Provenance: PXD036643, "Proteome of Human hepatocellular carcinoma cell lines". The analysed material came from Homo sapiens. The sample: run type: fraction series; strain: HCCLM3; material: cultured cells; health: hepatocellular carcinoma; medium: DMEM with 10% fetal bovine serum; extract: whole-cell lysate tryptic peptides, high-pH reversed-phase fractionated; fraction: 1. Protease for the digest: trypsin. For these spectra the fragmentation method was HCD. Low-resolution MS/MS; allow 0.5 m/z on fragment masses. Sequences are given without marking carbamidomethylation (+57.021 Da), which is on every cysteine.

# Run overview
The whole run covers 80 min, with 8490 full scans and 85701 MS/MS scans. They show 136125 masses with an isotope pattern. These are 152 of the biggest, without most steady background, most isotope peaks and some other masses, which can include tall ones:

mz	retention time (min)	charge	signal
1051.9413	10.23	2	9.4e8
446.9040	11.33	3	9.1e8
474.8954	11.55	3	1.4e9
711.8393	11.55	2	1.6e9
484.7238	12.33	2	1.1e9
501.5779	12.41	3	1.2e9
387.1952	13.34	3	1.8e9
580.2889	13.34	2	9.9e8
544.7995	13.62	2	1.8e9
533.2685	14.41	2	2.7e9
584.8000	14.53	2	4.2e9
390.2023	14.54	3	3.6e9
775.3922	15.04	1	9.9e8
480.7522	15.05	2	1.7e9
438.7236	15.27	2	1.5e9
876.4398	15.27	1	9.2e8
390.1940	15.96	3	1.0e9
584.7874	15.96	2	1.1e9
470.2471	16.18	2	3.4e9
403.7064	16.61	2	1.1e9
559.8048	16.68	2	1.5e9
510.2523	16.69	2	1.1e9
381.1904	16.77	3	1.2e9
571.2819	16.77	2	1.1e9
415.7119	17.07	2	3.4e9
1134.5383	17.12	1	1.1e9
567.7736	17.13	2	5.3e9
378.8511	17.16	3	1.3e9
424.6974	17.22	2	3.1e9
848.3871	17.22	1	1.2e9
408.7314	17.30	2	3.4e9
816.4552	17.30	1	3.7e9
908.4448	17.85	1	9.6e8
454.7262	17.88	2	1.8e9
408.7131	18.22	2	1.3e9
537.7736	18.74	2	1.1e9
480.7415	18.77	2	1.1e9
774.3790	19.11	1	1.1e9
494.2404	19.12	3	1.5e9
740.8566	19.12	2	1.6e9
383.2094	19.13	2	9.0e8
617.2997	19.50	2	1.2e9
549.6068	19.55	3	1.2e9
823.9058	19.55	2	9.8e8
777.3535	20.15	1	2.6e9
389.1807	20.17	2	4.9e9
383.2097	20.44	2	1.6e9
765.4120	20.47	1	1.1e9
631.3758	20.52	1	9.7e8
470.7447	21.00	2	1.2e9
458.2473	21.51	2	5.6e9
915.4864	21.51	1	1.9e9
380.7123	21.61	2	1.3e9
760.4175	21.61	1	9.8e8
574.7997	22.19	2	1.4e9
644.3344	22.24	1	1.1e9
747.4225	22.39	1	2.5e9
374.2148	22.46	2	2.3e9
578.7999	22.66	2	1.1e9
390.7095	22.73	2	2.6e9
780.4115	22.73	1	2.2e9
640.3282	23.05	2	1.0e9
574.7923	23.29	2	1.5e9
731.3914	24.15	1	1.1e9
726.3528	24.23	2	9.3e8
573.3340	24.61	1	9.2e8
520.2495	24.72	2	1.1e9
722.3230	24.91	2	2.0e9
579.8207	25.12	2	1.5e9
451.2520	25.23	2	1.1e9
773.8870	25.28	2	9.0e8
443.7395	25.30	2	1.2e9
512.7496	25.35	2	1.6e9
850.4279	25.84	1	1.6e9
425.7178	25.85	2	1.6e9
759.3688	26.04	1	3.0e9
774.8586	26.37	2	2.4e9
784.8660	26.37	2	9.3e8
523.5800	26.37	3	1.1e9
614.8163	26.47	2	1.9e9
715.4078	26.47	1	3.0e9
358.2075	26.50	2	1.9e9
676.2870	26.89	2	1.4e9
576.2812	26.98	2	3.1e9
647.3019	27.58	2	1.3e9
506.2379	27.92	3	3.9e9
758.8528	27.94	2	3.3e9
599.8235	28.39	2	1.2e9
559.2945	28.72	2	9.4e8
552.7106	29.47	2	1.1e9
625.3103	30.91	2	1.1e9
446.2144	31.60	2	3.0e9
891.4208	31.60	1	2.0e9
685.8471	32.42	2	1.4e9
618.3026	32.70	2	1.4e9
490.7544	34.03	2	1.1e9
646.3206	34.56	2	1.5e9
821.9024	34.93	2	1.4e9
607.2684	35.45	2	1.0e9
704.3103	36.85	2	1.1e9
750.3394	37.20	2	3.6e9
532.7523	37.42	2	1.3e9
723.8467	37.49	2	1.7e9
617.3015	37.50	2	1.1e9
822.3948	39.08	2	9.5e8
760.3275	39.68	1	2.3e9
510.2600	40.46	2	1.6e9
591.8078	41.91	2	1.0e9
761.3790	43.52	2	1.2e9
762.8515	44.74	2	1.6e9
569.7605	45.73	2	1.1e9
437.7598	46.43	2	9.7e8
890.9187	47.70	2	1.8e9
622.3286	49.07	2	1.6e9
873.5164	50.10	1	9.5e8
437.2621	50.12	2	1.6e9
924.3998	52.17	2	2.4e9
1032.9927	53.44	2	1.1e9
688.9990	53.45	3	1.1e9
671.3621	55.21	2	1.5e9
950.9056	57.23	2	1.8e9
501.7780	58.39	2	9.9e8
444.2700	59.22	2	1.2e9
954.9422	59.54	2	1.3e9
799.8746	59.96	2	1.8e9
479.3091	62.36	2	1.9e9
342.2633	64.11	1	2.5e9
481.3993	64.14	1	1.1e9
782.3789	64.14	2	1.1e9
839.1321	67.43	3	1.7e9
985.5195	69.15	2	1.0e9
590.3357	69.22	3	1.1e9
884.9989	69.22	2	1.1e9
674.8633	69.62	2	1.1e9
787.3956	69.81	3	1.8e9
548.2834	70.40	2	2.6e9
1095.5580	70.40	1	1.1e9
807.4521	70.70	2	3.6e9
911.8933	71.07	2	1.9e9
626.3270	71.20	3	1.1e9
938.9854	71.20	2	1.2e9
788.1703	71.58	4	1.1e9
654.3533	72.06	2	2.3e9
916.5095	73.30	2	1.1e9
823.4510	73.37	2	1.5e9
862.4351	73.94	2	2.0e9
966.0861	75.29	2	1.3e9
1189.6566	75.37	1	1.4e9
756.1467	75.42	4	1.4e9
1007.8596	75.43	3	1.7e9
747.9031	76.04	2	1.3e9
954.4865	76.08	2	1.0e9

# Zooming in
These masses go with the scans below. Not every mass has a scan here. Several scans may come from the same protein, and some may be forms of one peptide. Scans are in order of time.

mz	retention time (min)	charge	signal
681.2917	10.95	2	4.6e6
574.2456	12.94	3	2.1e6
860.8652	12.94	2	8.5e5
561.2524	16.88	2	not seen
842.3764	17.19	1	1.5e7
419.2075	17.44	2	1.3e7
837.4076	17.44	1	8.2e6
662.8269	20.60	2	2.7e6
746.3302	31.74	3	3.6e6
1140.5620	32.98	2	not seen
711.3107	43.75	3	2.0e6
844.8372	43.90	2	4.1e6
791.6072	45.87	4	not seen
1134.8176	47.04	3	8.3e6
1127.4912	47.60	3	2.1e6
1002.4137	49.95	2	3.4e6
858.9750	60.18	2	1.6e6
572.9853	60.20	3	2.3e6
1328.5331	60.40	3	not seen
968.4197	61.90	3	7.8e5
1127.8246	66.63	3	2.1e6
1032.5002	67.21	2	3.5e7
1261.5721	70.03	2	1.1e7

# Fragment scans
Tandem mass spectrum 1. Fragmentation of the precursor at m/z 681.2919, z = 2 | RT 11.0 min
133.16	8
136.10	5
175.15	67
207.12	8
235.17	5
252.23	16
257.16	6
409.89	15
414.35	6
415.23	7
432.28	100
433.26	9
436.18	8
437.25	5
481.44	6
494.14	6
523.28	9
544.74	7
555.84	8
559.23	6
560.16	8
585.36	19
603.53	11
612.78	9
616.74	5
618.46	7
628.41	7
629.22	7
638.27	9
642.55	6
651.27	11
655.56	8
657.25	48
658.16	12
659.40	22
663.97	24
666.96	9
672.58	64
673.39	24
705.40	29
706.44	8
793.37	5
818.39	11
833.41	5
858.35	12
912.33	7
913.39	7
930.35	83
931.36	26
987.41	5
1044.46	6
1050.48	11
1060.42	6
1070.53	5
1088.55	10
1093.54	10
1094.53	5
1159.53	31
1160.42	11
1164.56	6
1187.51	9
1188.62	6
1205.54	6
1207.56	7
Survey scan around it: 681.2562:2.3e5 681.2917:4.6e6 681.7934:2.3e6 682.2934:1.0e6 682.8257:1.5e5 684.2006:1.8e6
Annotated peaks: y1 175.15, y4 432.28, y7 705.40, y11++ 555.84, y12++ 612.78, b2 252.23, b6 657.25, b9 930.35, b10 987.41, b11 1088.55, b11++ 544.74, b12 1187.51, y2-NH3 257.16, y4-H2O 414.35, y4-NH3 415.23, y11-NH3 1093.54, y12-NH3 1207.56, b2-NH3 235.17, b9-H2O 912.33, b9-NH3 913.39, b11-H2O 1070.53, a11 1060.42, a12 1159.53, precursor-H2O++ 672.58, y4 isotope 433.26, b6 isotope 658.16, y7 isotope 706.44, b9 isotope 931.36, y11-NH3 isotope 1094.53, b12 isotope 1188.62
Best hit: HNGPNDASDGTVR with a sodium ion in place of a proton (+21.982 Da) (unlocalised) [probable, 90%]

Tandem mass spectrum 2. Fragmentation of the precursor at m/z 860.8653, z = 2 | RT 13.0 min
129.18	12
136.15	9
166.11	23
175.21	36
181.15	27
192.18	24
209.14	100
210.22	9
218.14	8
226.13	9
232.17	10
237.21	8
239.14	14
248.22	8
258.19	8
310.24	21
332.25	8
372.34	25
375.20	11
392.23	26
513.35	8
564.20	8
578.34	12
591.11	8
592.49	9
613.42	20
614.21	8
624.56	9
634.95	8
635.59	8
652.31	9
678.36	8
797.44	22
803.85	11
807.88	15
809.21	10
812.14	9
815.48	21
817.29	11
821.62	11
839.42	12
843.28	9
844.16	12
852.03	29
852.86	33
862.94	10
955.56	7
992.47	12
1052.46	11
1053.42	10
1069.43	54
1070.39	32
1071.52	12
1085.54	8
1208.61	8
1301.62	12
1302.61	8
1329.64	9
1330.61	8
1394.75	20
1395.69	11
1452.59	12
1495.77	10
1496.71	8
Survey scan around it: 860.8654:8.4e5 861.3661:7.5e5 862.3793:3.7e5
Annotated peaks: y1 175.21, y2 232.17, y3 392.23, y5 578.34, y9 1069.43, y10++ 613.42, b2 209.14, b3 310.24, b6 652.31, b12 1329.64, y9-NH3 1052.46, b2-NH3 192.18, a2 181.15, a9 955.56, a12 1301.62, y3-NH3 or b7++ 375.20, precursor-H2O++ 852.03, immonium Y 136.15, y9-NH3 isotope 1053.42, y9 isotope 1070.39, b12 isotope 1330.61
Best hit: AHTGERPYACGECGR [secure, 99%]

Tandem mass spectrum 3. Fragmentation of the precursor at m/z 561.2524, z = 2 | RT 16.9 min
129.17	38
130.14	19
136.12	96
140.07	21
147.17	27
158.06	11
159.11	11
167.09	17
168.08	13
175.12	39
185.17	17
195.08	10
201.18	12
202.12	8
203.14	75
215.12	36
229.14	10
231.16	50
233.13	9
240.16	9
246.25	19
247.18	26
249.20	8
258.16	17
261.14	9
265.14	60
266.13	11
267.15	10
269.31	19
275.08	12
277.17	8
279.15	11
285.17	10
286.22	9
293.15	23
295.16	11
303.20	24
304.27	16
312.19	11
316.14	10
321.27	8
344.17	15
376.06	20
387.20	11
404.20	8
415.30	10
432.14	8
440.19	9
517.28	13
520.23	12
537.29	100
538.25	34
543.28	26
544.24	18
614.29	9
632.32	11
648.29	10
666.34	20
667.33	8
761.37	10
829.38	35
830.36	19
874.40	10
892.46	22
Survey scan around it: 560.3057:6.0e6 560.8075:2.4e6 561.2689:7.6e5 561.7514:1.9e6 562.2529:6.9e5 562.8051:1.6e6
Annotated peaks: y1 175.12, y2 312.19, y3 440.19, y4 537.29, y4++ 269.31, y5 666.34, y6 829.38, y6++ 415.30, b2 293.15, y1-NH3 158.06, y2-NH3 295.16, y4-NH3 520.23, y5-H2O 648.29, b2-H2O 275.08, a2 265.14, immonium Y 136.12, y4 isotope 538.25, y5 isotope 667.33, y6 isotope 830.36
Best hit: EYYEPQHR [secure, 99%]

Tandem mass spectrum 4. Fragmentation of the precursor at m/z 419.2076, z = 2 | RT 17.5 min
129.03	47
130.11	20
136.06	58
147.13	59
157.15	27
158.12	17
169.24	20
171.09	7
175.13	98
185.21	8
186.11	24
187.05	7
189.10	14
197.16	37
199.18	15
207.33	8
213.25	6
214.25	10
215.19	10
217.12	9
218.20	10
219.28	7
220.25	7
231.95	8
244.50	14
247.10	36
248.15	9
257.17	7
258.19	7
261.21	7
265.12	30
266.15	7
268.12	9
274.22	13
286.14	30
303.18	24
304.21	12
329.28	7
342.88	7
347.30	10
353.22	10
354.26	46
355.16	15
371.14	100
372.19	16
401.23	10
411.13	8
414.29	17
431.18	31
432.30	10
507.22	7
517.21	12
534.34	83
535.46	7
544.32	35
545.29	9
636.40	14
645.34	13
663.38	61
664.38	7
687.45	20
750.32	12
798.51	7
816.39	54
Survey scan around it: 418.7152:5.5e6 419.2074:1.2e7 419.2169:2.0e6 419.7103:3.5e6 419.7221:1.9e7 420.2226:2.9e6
Annotated peaks: y2 274.22, y3 371.14, y4 534.34, y5 663.38, y6 750.32, y2-NH3 257.17, y3-H2O 353.22, y3-NH3 354.26, b3-H2O 286.14, a2 147.13, y1-H2O or b2-H2O 157.15, y1 or b2 175.13, b6-H2O or y5-H2O 645.34, immonium Y 136.06, y3-NH3 isotope 355.16, y3 isotope 372.19, y4 isotope 535.46, y5 isotope 664.38
Best hit: SSEYPVR [secure, 99%]

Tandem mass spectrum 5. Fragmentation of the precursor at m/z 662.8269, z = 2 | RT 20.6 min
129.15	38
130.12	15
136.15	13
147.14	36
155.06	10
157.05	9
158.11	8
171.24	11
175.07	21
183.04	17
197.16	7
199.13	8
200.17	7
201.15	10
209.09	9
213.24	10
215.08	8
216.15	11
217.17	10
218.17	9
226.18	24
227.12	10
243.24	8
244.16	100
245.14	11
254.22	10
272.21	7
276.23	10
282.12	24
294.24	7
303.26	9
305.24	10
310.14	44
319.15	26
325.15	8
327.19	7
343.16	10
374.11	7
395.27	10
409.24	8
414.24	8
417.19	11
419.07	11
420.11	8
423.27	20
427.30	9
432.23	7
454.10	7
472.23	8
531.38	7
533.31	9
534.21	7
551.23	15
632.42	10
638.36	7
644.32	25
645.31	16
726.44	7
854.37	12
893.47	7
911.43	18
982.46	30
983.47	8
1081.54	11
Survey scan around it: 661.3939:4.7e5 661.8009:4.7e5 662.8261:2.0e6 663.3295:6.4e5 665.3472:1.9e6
Annotated peaks: y1 147.14, y2 244.16, y3 343.16, y4 414.24, b3 310.14, b4 423.27, b5 551.23, b6 638.36, b8 854.37, b9 911.43, b10 982.46, b11 1081.54, y1-H2O 129.15, y2-H2O 226.18, b2-H2O 155.06, b5-H2O 533.31, b9-H2O 893.47, a3 282.12, a4 395.27, b10 isotope 983.47
Best hit: N(+0.98)GHLQSESGAVPK [secure, 98%]

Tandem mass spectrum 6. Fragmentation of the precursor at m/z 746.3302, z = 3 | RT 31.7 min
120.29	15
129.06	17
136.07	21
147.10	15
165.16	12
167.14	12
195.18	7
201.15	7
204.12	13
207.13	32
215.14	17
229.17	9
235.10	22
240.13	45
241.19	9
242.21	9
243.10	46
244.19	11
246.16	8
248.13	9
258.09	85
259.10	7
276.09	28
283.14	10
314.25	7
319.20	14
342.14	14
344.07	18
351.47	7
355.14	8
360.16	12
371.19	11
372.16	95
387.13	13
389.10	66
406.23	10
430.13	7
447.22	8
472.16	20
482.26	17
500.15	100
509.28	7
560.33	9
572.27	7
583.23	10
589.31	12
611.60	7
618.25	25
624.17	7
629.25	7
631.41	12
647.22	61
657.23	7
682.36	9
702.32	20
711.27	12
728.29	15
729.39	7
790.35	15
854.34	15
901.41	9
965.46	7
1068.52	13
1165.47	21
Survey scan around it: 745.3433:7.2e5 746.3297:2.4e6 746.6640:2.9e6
Annotated peaks: y1 147.10, y4 509.28, y5 624.17, y6 711.27, y10 1068.52, y11 1165.47, y11++ 583.23, b5 589.31, b6 702.32, y1-H2O 129.06, y19-H2O++ 965.46, b3-NH3 387.13, b5-NH3 572.27
Best hit: CENQGLVEAAPGTAQSDTTCK [probable, 90%]

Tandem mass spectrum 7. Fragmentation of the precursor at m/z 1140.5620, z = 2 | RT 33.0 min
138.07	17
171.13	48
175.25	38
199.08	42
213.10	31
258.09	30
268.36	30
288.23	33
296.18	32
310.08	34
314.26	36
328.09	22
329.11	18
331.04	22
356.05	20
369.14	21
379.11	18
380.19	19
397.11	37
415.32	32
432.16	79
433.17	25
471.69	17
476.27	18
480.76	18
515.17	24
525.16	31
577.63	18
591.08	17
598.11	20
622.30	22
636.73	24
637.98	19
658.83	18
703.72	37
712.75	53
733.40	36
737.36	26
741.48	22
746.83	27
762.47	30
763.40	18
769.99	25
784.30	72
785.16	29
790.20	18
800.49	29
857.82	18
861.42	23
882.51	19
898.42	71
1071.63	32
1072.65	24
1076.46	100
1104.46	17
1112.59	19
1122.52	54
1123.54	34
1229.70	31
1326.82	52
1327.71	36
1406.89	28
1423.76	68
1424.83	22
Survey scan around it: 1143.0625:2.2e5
Annotated peaks: y1 175.25, y3 432.16, y6 762.47, y7 861.42, y9 1071.63, y11 1229.70, y12 1326.82, y13 1423.76, y13++ 712.75, b2 199.08, b3 328.09, b4 415.32, b3-H2O 310.08, b4-H2O 397.11, b5-H2O 525.16, b6-H2O 622.30, b7-H2O 737.36, a2 171.13, a5 515.17, y3 isotope 433.17, y6 isotope 763.40, y9 isotope 1072.65, y12 isotope 1327.71, y13 isotope 1424.83
Best hit: TPESQPDTPPGTPLVSQDEKR selected as M+1 [secure, 99%]

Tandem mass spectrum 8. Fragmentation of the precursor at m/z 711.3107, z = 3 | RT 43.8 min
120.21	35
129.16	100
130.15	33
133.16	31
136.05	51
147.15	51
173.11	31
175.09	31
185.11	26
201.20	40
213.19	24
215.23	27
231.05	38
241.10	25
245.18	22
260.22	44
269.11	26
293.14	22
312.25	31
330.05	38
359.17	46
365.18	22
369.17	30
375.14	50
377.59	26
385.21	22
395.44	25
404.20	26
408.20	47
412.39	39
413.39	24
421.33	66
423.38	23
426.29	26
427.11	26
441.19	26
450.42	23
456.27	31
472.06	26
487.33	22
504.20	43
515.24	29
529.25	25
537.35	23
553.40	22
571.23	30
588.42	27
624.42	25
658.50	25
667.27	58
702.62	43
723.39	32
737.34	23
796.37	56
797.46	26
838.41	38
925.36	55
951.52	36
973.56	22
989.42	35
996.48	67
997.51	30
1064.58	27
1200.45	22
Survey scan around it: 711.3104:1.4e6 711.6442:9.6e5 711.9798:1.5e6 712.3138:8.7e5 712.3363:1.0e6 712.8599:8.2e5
Annotated peaks: y1 147.15, y2 260.22, y3 375.14, y4 504.20, y5 667.27, y6 796.37, y7 925.36, y8 996.48, y10 1200.45, b3 385.21, b4 456.27, b5 571.23, b9 989.42, b2++ or y1-H2O 129.16, immonium F 120.21, immonium Y 136.05, y6 isotope 797.46, y8 isotope 997.51
Best hit: KQQADSNCGFAEEYEDLK [secure, 99%]

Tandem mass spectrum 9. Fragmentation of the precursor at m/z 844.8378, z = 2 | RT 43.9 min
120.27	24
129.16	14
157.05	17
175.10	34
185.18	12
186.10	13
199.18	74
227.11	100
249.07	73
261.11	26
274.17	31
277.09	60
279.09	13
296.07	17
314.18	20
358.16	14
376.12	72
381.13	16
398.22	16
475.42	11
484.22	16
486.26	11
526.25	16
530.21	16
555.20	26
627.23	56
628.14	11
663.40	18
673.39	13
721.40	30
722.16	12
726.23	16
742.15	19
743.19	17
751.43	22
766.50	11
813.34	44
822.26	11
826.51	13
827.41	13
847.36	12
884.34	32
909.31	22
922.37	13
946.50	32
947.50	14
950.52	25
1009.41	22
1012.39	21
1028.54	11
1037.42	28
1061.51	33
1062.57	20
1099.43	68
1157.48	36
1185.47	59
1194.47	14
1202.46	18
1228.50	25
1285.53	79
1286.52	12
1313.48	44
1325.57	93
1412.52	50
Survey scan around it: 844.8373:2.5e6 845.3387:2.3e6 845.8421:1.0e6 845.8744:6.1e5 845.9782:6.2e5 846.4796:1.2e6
Annotated peaks: y2 279.09, y3 376.12, y6 726.23, y7 813.34, y8 884.34, y9 1012.39, y10 1099.43, y11 1228.50, y12 1325.57, y13 1412.52, b2 277.09, b11 1185.47, b12 1313.48, y2-H2O 261.11, y3-H2O 358.16, y4-H2O 486.26, a2 249.07
Best hit: FESPESQASAEQPEM with a sodium ion in place of a proton (+21.982 Da); the site is not settled [probable, 90%]

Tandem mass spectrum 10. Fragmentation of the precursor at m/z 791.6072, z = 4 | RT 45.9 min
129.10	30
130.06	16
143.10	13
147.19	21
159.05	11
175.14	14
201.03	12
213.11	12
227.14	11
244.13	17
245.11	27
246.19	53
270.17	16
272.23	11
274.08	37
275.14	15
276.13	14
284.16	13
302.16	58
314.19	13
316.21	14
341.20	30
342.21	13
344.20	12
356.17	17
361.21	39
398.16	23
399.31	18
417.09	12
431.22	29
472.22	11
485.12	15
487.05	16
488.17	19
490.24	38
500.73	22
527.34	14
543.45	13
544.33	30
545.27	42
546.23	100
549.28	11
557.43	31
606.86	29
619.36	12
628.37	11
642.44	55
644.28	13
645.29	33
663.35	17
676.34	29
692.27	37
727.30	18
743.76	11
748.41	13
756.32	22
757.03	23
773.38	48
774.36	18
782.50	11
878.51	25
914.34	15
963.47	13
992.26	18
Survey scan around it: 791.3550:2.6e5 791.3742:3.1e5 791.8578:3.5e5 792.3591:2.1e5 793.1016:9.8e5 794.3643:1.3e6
Annotated peaks: y1 147.19, y2 246.19, y3 361.21, y4 490.24, y5 619.36, y6 748.41, y8 992.26, b4 341.20, b10++ 500.73, b11++ 557.43, b12++ 606.86, b13++ 642.44, b14++ 692.27, b15++ 756.32, b17++ 878.51, y1-H2O 129.10, y3-NH3 344.20, y4-H2O 472.22
Best hit: SGPVHISGQHLVAVEEDAESEDEEEEDVK [secure, 99%]

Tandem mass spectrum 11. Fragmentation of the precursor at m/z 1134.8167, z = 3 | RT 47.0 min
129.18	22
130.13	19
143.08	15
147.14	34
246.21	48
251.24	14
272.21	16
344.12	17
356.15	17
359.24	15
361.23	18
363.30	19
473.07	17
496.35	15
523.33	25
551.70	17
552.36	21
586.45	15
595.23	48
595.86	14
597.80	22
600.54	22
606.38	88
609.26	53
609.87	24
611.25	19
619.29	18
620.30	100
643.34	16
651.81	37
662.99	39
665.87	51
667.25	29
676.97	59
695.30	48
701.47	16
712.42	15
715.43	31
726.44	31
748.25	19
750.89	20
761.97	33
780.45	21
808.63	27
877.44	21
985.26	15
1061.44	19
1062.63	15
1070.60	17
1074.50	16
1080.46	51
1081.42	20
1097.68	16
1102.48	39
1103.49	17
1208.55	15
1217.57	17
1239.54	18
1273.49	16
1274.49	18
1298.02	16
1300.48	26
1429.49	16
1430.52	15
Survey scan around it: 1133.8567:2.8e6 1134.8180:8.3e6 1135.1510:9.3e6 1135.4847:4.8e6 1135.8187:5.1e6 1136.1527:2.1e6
Against scan 10, the neutral mass is about 239.03 Da heavier. Shared peaks include scan 10's y1, y2, y3, y5 and y6.
Annotated peaks: y1 147.14, y2 246.21, y3 361.23, y5 619.29, y6 748.25, y7 877.44, y10 1208.55, y23++ 1298.02, b7 695.30, b11 1080.46, b12 1217.57, b12++ 609.26, b14++ 715.43, b15++ 750.89, y1-H2O 129.18, a8 780.45, b4-H2O or y3-NH3 344.12, b13++ or b19+++ 665.87, b11 isotope 1081.42
Best hit: CGSGPVHISGQHLVAVEEDAESEDEEEEDVK with a sodium ion in place of a proton (+21.982 Da); the site is not settled [probable, 90%]

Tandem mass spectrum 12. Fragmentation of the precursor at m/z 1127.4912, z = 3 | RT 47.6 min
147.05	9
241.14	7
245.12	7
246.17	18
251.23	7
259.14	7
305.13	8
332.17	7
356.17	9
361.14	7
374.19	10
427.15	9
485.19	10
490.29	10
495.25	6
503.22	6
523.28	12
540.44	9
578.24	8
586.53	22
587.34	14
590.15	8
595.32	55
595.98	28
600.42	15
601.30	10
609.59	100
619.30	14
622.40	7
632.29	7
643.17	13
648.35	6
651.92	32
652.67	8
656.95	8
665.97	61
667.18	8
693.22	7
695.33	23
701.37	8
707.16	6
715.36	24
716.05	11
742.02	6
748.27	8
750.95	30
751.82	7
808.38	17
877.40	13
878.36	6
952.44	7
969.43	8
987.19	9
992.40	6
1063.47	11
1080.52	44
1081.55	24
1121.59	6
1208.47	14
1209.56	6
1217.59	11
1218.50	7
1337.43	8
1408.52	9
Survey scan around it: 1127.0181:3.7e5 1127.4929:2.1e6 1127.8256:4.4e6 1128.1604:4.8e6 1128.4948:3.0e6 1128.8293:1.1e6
Compared with scan 11, the neutral mass is about 21.98 Da lighter. Shared peaks include that scan's b15++, y1, y2, y3, y5, y6, y7 and y10.
Annotated peaks: y1 147.05, y2 246.17, y3 361.14, y4 490.29, y5 619.30, y6 748.27, y7 877.40, y8 992.40, y10 1208.47, y11 1337.43, y12 1408.52, b3 305.13, b7 695.33, b8 808.38, b10 952.44, b11 1080.52, b12 1217.59, b12++ 609.59, b13++ 665.97, b14++ 715.36, b15++ 750.95, b19++ 987.19, b11-NH3 1063.47, b15-H2O++ 742.02, y7 isotope 878.36, b11 isotope 1081.55, y10 isotope 1209.56, b12 isotope 1218.50
Best hit: CGSGPVHISGQHLVAVEEDAESEDEEEEDVK [secure, 98%]

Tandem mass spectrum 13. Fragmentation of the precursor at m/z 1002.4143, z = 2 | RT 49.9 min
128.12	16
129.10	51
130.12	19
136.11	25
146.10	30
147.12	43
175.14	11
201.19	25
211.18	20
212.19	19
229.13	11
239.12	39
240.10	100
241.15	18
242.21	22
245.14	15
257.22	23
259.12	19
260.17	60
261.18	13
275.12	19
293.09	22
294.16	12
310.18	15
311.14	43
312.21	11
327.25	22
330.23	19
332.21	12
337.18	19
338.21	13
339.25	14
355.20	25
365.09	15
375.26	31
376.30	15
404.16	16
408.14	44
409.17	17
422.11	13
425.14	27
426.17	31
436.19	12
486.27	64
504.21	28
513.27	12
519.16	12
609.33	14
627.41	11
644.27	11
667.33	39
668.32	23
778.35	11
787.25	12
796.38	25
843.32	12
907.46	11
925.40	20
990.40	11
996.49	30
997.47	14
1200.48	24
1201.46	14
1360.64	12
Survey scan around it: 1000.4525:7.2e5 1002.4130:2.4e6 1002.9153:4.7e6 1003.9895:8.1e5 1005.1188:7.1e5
Against scan 8, this peptide measures about 128.10 Da lighter. Shared peaks include that scan's y2, y3, y4, y5, y6, y7, y8 and y10. Shifted by that mass: that scan's b3 to 257.22 (b2 here).
Annotated peaks: y1 147.12, y2 260.17, y3 375.26, y4 504.21, y5 667.33, y6 796.38, y7 925.40, y8 996.49, y10 1200.48, y11 1360.64, b2 257.22, b6 644.27, y1-H2O 129.10, y2-H2O 242.21, y4-H2O 486.27, y6-H2O 778.35, b2-H2O 239.12, b2-NH3 240.10, b3-H2O 310.18, b3-NH3 311.14, b4-H2O 425.14, b4-NH3 426.17, b5-NH3 513.27, b7-NH3 787.25, b8-H2O 843.32, b9-H2O 990.40, a2 229.13, immonium Y 136.11, y8 isotope 997.47, y10 isotope 1201.46
Best hit: QQADSNCGFAEEYEDLK [secure, 99%]

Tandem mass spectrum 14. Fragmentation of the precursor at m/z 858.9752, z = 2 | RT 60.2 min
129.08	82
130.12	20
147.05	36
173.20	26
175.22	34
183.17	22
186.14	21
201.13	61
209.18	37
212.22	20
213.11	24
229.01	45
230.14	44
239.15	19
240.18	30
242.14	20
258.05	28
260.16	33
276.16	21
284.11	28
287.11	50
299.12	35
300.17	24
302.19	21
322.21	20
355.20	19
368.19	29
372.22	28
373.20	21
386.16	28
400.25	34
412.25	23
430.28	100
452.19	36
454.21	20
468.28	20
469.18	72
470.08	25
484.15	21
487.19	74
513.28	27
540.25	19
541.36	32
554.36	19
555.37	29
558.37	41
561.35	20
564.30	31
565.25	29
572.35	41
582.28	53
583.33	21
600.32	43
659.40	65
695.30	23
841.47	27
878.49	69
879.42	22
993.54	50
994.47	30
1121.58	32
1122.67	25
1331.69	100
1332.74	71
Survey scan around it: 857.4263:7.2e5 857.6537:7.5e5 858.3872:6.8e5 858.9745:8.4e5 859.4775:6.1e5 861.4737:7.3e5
Annotated peaks: y1 175.22, y7 878.49, y8 993.54, y9 1121.58, y9++ 561.35, y11 1331.69, b3 386.16, b2-H2O 239.15, b2-NH3 240.18, b3-H2O 368.19, y7 isotope 879.42, y8 isotope 994.47, y9 isotope 1122.67, y11 isotope 1332.74
Best hit: KQEPIKDALMLFQR [probable, 90%]

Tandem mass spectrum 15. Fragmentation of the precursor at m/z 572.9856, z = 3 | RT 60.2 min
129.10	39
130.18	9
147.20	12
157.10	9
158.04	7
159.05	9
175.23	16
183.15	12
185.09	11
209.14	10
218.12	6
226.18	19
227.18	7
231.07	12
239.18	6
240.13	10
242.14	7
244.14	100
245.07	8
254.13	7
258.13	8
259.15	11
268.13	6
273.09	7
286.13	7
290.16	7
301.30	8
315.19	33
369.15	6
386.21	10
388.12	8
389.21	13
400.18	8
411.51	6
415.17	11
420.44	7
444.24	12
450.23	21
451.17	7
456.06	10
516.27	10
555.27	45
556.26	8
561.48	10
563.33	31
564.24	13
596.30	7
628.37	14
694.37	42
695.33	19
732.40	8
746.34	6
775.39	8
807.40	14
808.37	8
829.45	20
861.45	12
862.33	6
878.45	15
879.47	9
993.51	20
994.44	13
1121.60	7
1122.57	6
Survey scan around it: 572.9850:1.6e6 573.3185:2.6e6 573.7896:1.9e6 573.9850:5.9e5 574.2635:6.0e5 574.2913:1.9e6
Same neutral mass as scan 14, in a different charge state and at about the same time. The peaks in common include scan 14's b3, y1, y7, y8, y9 and y9++.
Annotated peaks: y1 175.23, y3 450.23, y4 563.33, y5 694.37, y6 807.40, y7 878.45, y8 993.51, y9 1121.60, y9++ 561.48, b2++ 129.10, b3 386.21, b4++ 242.14, b5 596.30, b7++ 420.44, b8++ 456.06, y1-H2O 157.10, y2-NH3 286.13, y7-NH3 861.45, b2-H2O 239.18, b2-NH3 240.13, b3-NH3 369.15, y3 isotope 451.17, y4 isotope 564.24, y5 isotope 695.33, y6 isotope 808.37, y7-NH3 isotope 862.33, y7 isotope 879.47, y8 isotope 994.44, y9 isotope 1122.57
Best hit: KQEPIKDALMLFQR [secure, 99%]

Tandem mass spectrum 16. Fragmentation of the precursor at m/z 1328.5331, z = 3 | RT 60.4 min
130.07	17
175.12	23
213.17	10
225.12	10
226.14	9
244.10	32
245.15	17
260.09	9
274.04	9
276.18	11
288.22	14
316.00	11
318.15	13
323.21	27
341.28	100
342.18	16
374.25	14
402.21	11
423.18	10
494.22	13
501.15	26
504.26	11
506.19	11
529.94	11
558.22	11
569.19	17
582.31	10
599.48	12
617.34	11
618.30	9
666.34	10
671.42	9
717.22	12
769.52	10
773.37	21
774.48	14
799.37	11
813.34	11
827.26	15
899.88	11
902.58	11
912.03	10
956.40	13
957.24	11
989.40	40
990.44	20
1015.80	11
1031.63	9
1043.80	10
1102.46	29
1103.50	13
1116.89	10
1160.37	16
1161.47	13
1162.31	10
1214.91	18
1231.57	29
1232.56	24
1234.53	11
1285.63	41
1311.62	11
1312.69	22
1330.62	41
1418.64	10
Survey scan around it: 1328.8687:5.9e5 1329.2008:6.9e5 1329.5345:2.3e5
Annotated peaks: y3 341.28, y4 501.15, y7 773.37, y9 989.40, y10 1102.46, y11 1231.57, y23++ 1311.62, b6 569.19, b8 827.26, b9 956.40, b11 1160.37, y1-NH3 130.07, y3-H2O 323.21, y2 or b3 244.10, y9 isotope 990.44, y10 isotope 1103.50, b11 isotope 1161.47, y11 isotope 1232.56
Best hit: GEGTHSEEEGFAMDEEDSDGELNTWELSEGTNCPPK [probable, 90%]

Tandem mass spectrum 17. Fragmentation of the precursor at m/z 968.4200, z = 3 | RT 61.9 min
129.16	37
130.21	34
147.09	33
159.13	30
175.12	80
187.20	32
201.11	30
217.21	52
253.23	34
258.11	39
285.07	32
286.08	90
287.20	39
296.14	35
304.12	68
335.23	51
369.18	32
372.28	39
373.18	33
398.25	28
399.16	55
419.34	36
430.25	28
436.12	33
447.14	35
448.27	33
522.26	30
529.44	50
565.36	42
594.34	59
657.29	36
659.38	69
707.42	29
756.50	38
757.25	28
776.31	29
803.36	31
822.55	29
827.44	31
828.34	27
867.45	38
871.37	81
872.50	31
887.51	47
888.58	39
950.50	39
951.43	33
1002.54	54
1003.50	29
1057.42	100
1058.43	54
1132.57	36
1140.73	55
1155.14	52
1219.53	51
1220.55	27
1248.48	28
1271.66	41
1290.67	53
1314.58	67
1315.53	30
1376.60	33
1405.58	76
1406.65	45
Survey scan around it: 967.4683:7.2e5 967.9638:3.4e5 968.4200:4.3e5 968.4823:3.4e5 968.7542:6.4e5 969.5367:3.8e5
Annotated peaks: no assignments
Best hit: no confident match

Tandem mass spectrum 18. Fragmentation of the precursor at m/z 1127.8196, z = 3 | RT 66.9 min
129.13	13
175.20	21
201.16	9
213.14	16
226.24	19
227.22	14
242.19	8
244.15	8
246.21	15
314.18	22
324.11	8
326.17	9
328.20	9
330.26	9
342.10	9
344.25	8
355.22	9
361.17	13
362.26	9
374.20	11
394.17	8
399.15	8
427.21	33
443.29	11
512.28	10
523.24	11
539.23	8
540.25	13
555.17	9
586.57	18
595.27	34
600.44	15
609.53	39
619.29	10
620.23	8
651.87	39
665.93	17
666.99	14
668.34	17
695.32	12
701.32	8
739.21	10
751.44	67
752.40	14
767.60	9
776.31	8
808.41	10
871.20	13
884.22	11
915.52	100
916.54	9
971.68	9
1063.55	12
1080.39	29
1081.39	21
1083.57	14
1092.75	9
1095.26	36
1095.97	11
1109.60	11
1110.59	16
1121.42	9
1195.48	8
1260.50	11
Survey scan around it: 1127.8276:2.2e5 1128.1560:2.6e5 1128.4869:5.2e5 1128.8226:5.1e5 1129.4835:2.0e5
Against scan 12, the neutral mass is about 0.99 Da heavier. The peaks in common include scan 12's b7, b8, b12++, b15++, y2, y3 and y5.
Annotated peaks: y2 246.21, y3 361.17, y5 619.29, y9 1121.42, b7 695.32, b8 808.41, b12++ 609.53, b15++ 751.44, b23++ 1195.48, y1-H2O 129.13, b6-H2O 540.25, b11-H2O 1063.55, y3-NH3 or b4-H2O 344.25
Best hit: CGSGPVHISGQ(+0.98)HLVAVEEDAESEDEEEEDVK [probable, 85%]

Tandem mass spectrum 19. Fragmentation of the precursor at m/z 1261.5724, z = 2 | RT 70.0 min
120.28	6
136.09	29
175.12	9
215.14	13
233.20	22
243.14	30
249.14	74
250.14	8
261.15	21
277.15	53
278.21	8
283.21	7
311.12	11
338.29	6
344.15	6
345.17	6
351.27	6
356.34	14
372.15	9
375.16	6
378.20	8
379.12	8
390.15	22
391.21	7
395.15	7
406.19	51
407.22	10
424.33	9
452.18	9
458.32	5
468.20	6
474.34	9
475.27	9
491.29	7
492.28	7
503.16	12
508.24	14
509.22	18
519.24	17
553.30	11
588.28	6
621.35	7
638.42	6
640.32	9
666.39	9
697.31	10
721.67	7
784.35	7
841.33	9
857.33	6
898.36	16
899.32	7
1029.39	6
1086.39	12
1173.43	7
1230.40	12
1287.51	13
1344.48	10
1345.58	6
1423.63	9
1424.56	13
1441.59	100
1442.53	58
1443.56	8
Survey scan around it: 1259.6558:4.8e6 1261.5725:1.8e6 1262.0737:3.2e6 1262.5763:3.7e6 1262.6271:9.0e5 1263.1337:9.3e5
Annotated peaks: y1 175.12, y3 395.15, y4 452.18, y5 509.22, y6 640.32, y7 697.31, y8 784.35, y9 841.33, y10 898.36, y11 1029.39, y12 1086.39, y13 1173.43, y14 1230.40, y15 1287.51, y16 1344.48, y17 1441.59, b2 277.15, b3 406.19, b4 519.24, b5 666.39, y2-NH3 215.14, y5-NH3 492.28, y17-H2O 1423.63, y17-NH3 1424.56, a2 249.14, a5 638.42, b3 isotope 407.22, y10 isotope 899.32, y16 isotope 1345.58, y17 isotope 1442.53
Best hit: YIELFLNSTPGGGSGMGGSGMGGYGR [secure, 99%]

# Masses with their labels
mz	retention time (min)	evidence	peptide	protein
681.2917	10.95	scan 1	HNGPNDASDGTVR with a sodium ion in place of a proton (+21.982 Da) (unlocalised)	HNRNPH3
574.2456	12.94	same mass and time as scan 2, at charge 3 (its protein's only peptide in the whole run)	AHTGERPYACGECGR	ZNF316 (rests on one peptide)
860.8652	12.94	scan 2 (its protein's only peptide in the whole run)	AHTGERPYACGECGR	ZNF316 (rests on one peptide)
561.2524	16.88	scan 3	EYYEPQHR	LTBR
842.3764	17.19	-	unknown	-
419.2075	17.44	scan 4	SSEYPVR	GALK1
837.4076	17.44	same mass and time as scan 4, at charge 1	SSEYPVR	GALK1
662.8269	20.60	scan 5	N(+0.98)GHLQSESGAVPK	SPAST
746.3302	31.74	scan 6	CENQGLVEAAPGTAQSDTTCK	LTBR
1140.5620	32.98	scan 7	TPESQPDTPPGTPLVSQDEKR selected as M+1	PNKP
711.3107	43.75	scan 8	KQQADSNCGFAEEYEDLK	PTPRJ
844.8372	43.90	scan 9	FESPESQASAEQPEM with a sodium ion in place of a proton (+21.982 Da); the site is not settled	VPS26A
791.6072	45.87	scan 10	SGPVHISGQHLVAVEEDAESEDEEEEDVK	NPM1
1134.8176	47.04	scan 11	CGSGPVHISGQHLVAVEEDAESEDEEEEDVK, carrying a sodium ion in place of a proton (+21.982 Da) at an undetermined site	NPM1
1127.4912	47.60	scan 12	CGSGPVHISGQHLVAVEEDAESEDEEEEDVK	NPM1
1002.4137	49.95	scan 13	QQADSNCGFAEEYEDLK	PTPRJ
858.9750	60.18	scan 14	KQEPIKDALMLFQR	CASP8
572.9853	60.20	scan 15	KQEPIKDALMLFQR	CASP8
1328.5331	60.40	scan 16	GEGTHSEEEGFAMDEEDSDGELNTWELSEGTNCPPK	COPRS
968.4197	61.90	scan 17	unknown	-
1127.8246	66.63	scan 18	CGSGPVHISGQ(+0.98)HLVAVEEDAESEDEEEEDVK	NPM1
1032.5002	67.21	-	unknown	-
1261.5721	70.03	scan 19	YIELFLNSTPGGGSGMGGSGMGGYGR	HNRNPH3

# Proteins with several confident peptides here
- Scans 1 and 19: 2 peptides of Heterogeneous nuclear ribonucleoprotein H3 (HNRNPH3, P31942). These scans cover residues 7-19 and 262-287 of its 346 residues.
- Scans 3 and 6: 2 peptides of Tumor necrosis factor receptor superfamily member 3 (LTBR, P36941). These scans cover residues 49-56 and 191-211 of its 435 residues.
- Scans 8 and 13: 2 peptides of Receptor-type tyrosine-protein phosphatase eta (PTPRJ, Q12913). These scans cover residues 1032-1049 of its 1337 residues.
- Scans 10, 11, 12 and 18: 2 peptides of Nucleophosmin (NPM1, P06748). These scans cover residues 104-134 of its 294 residues.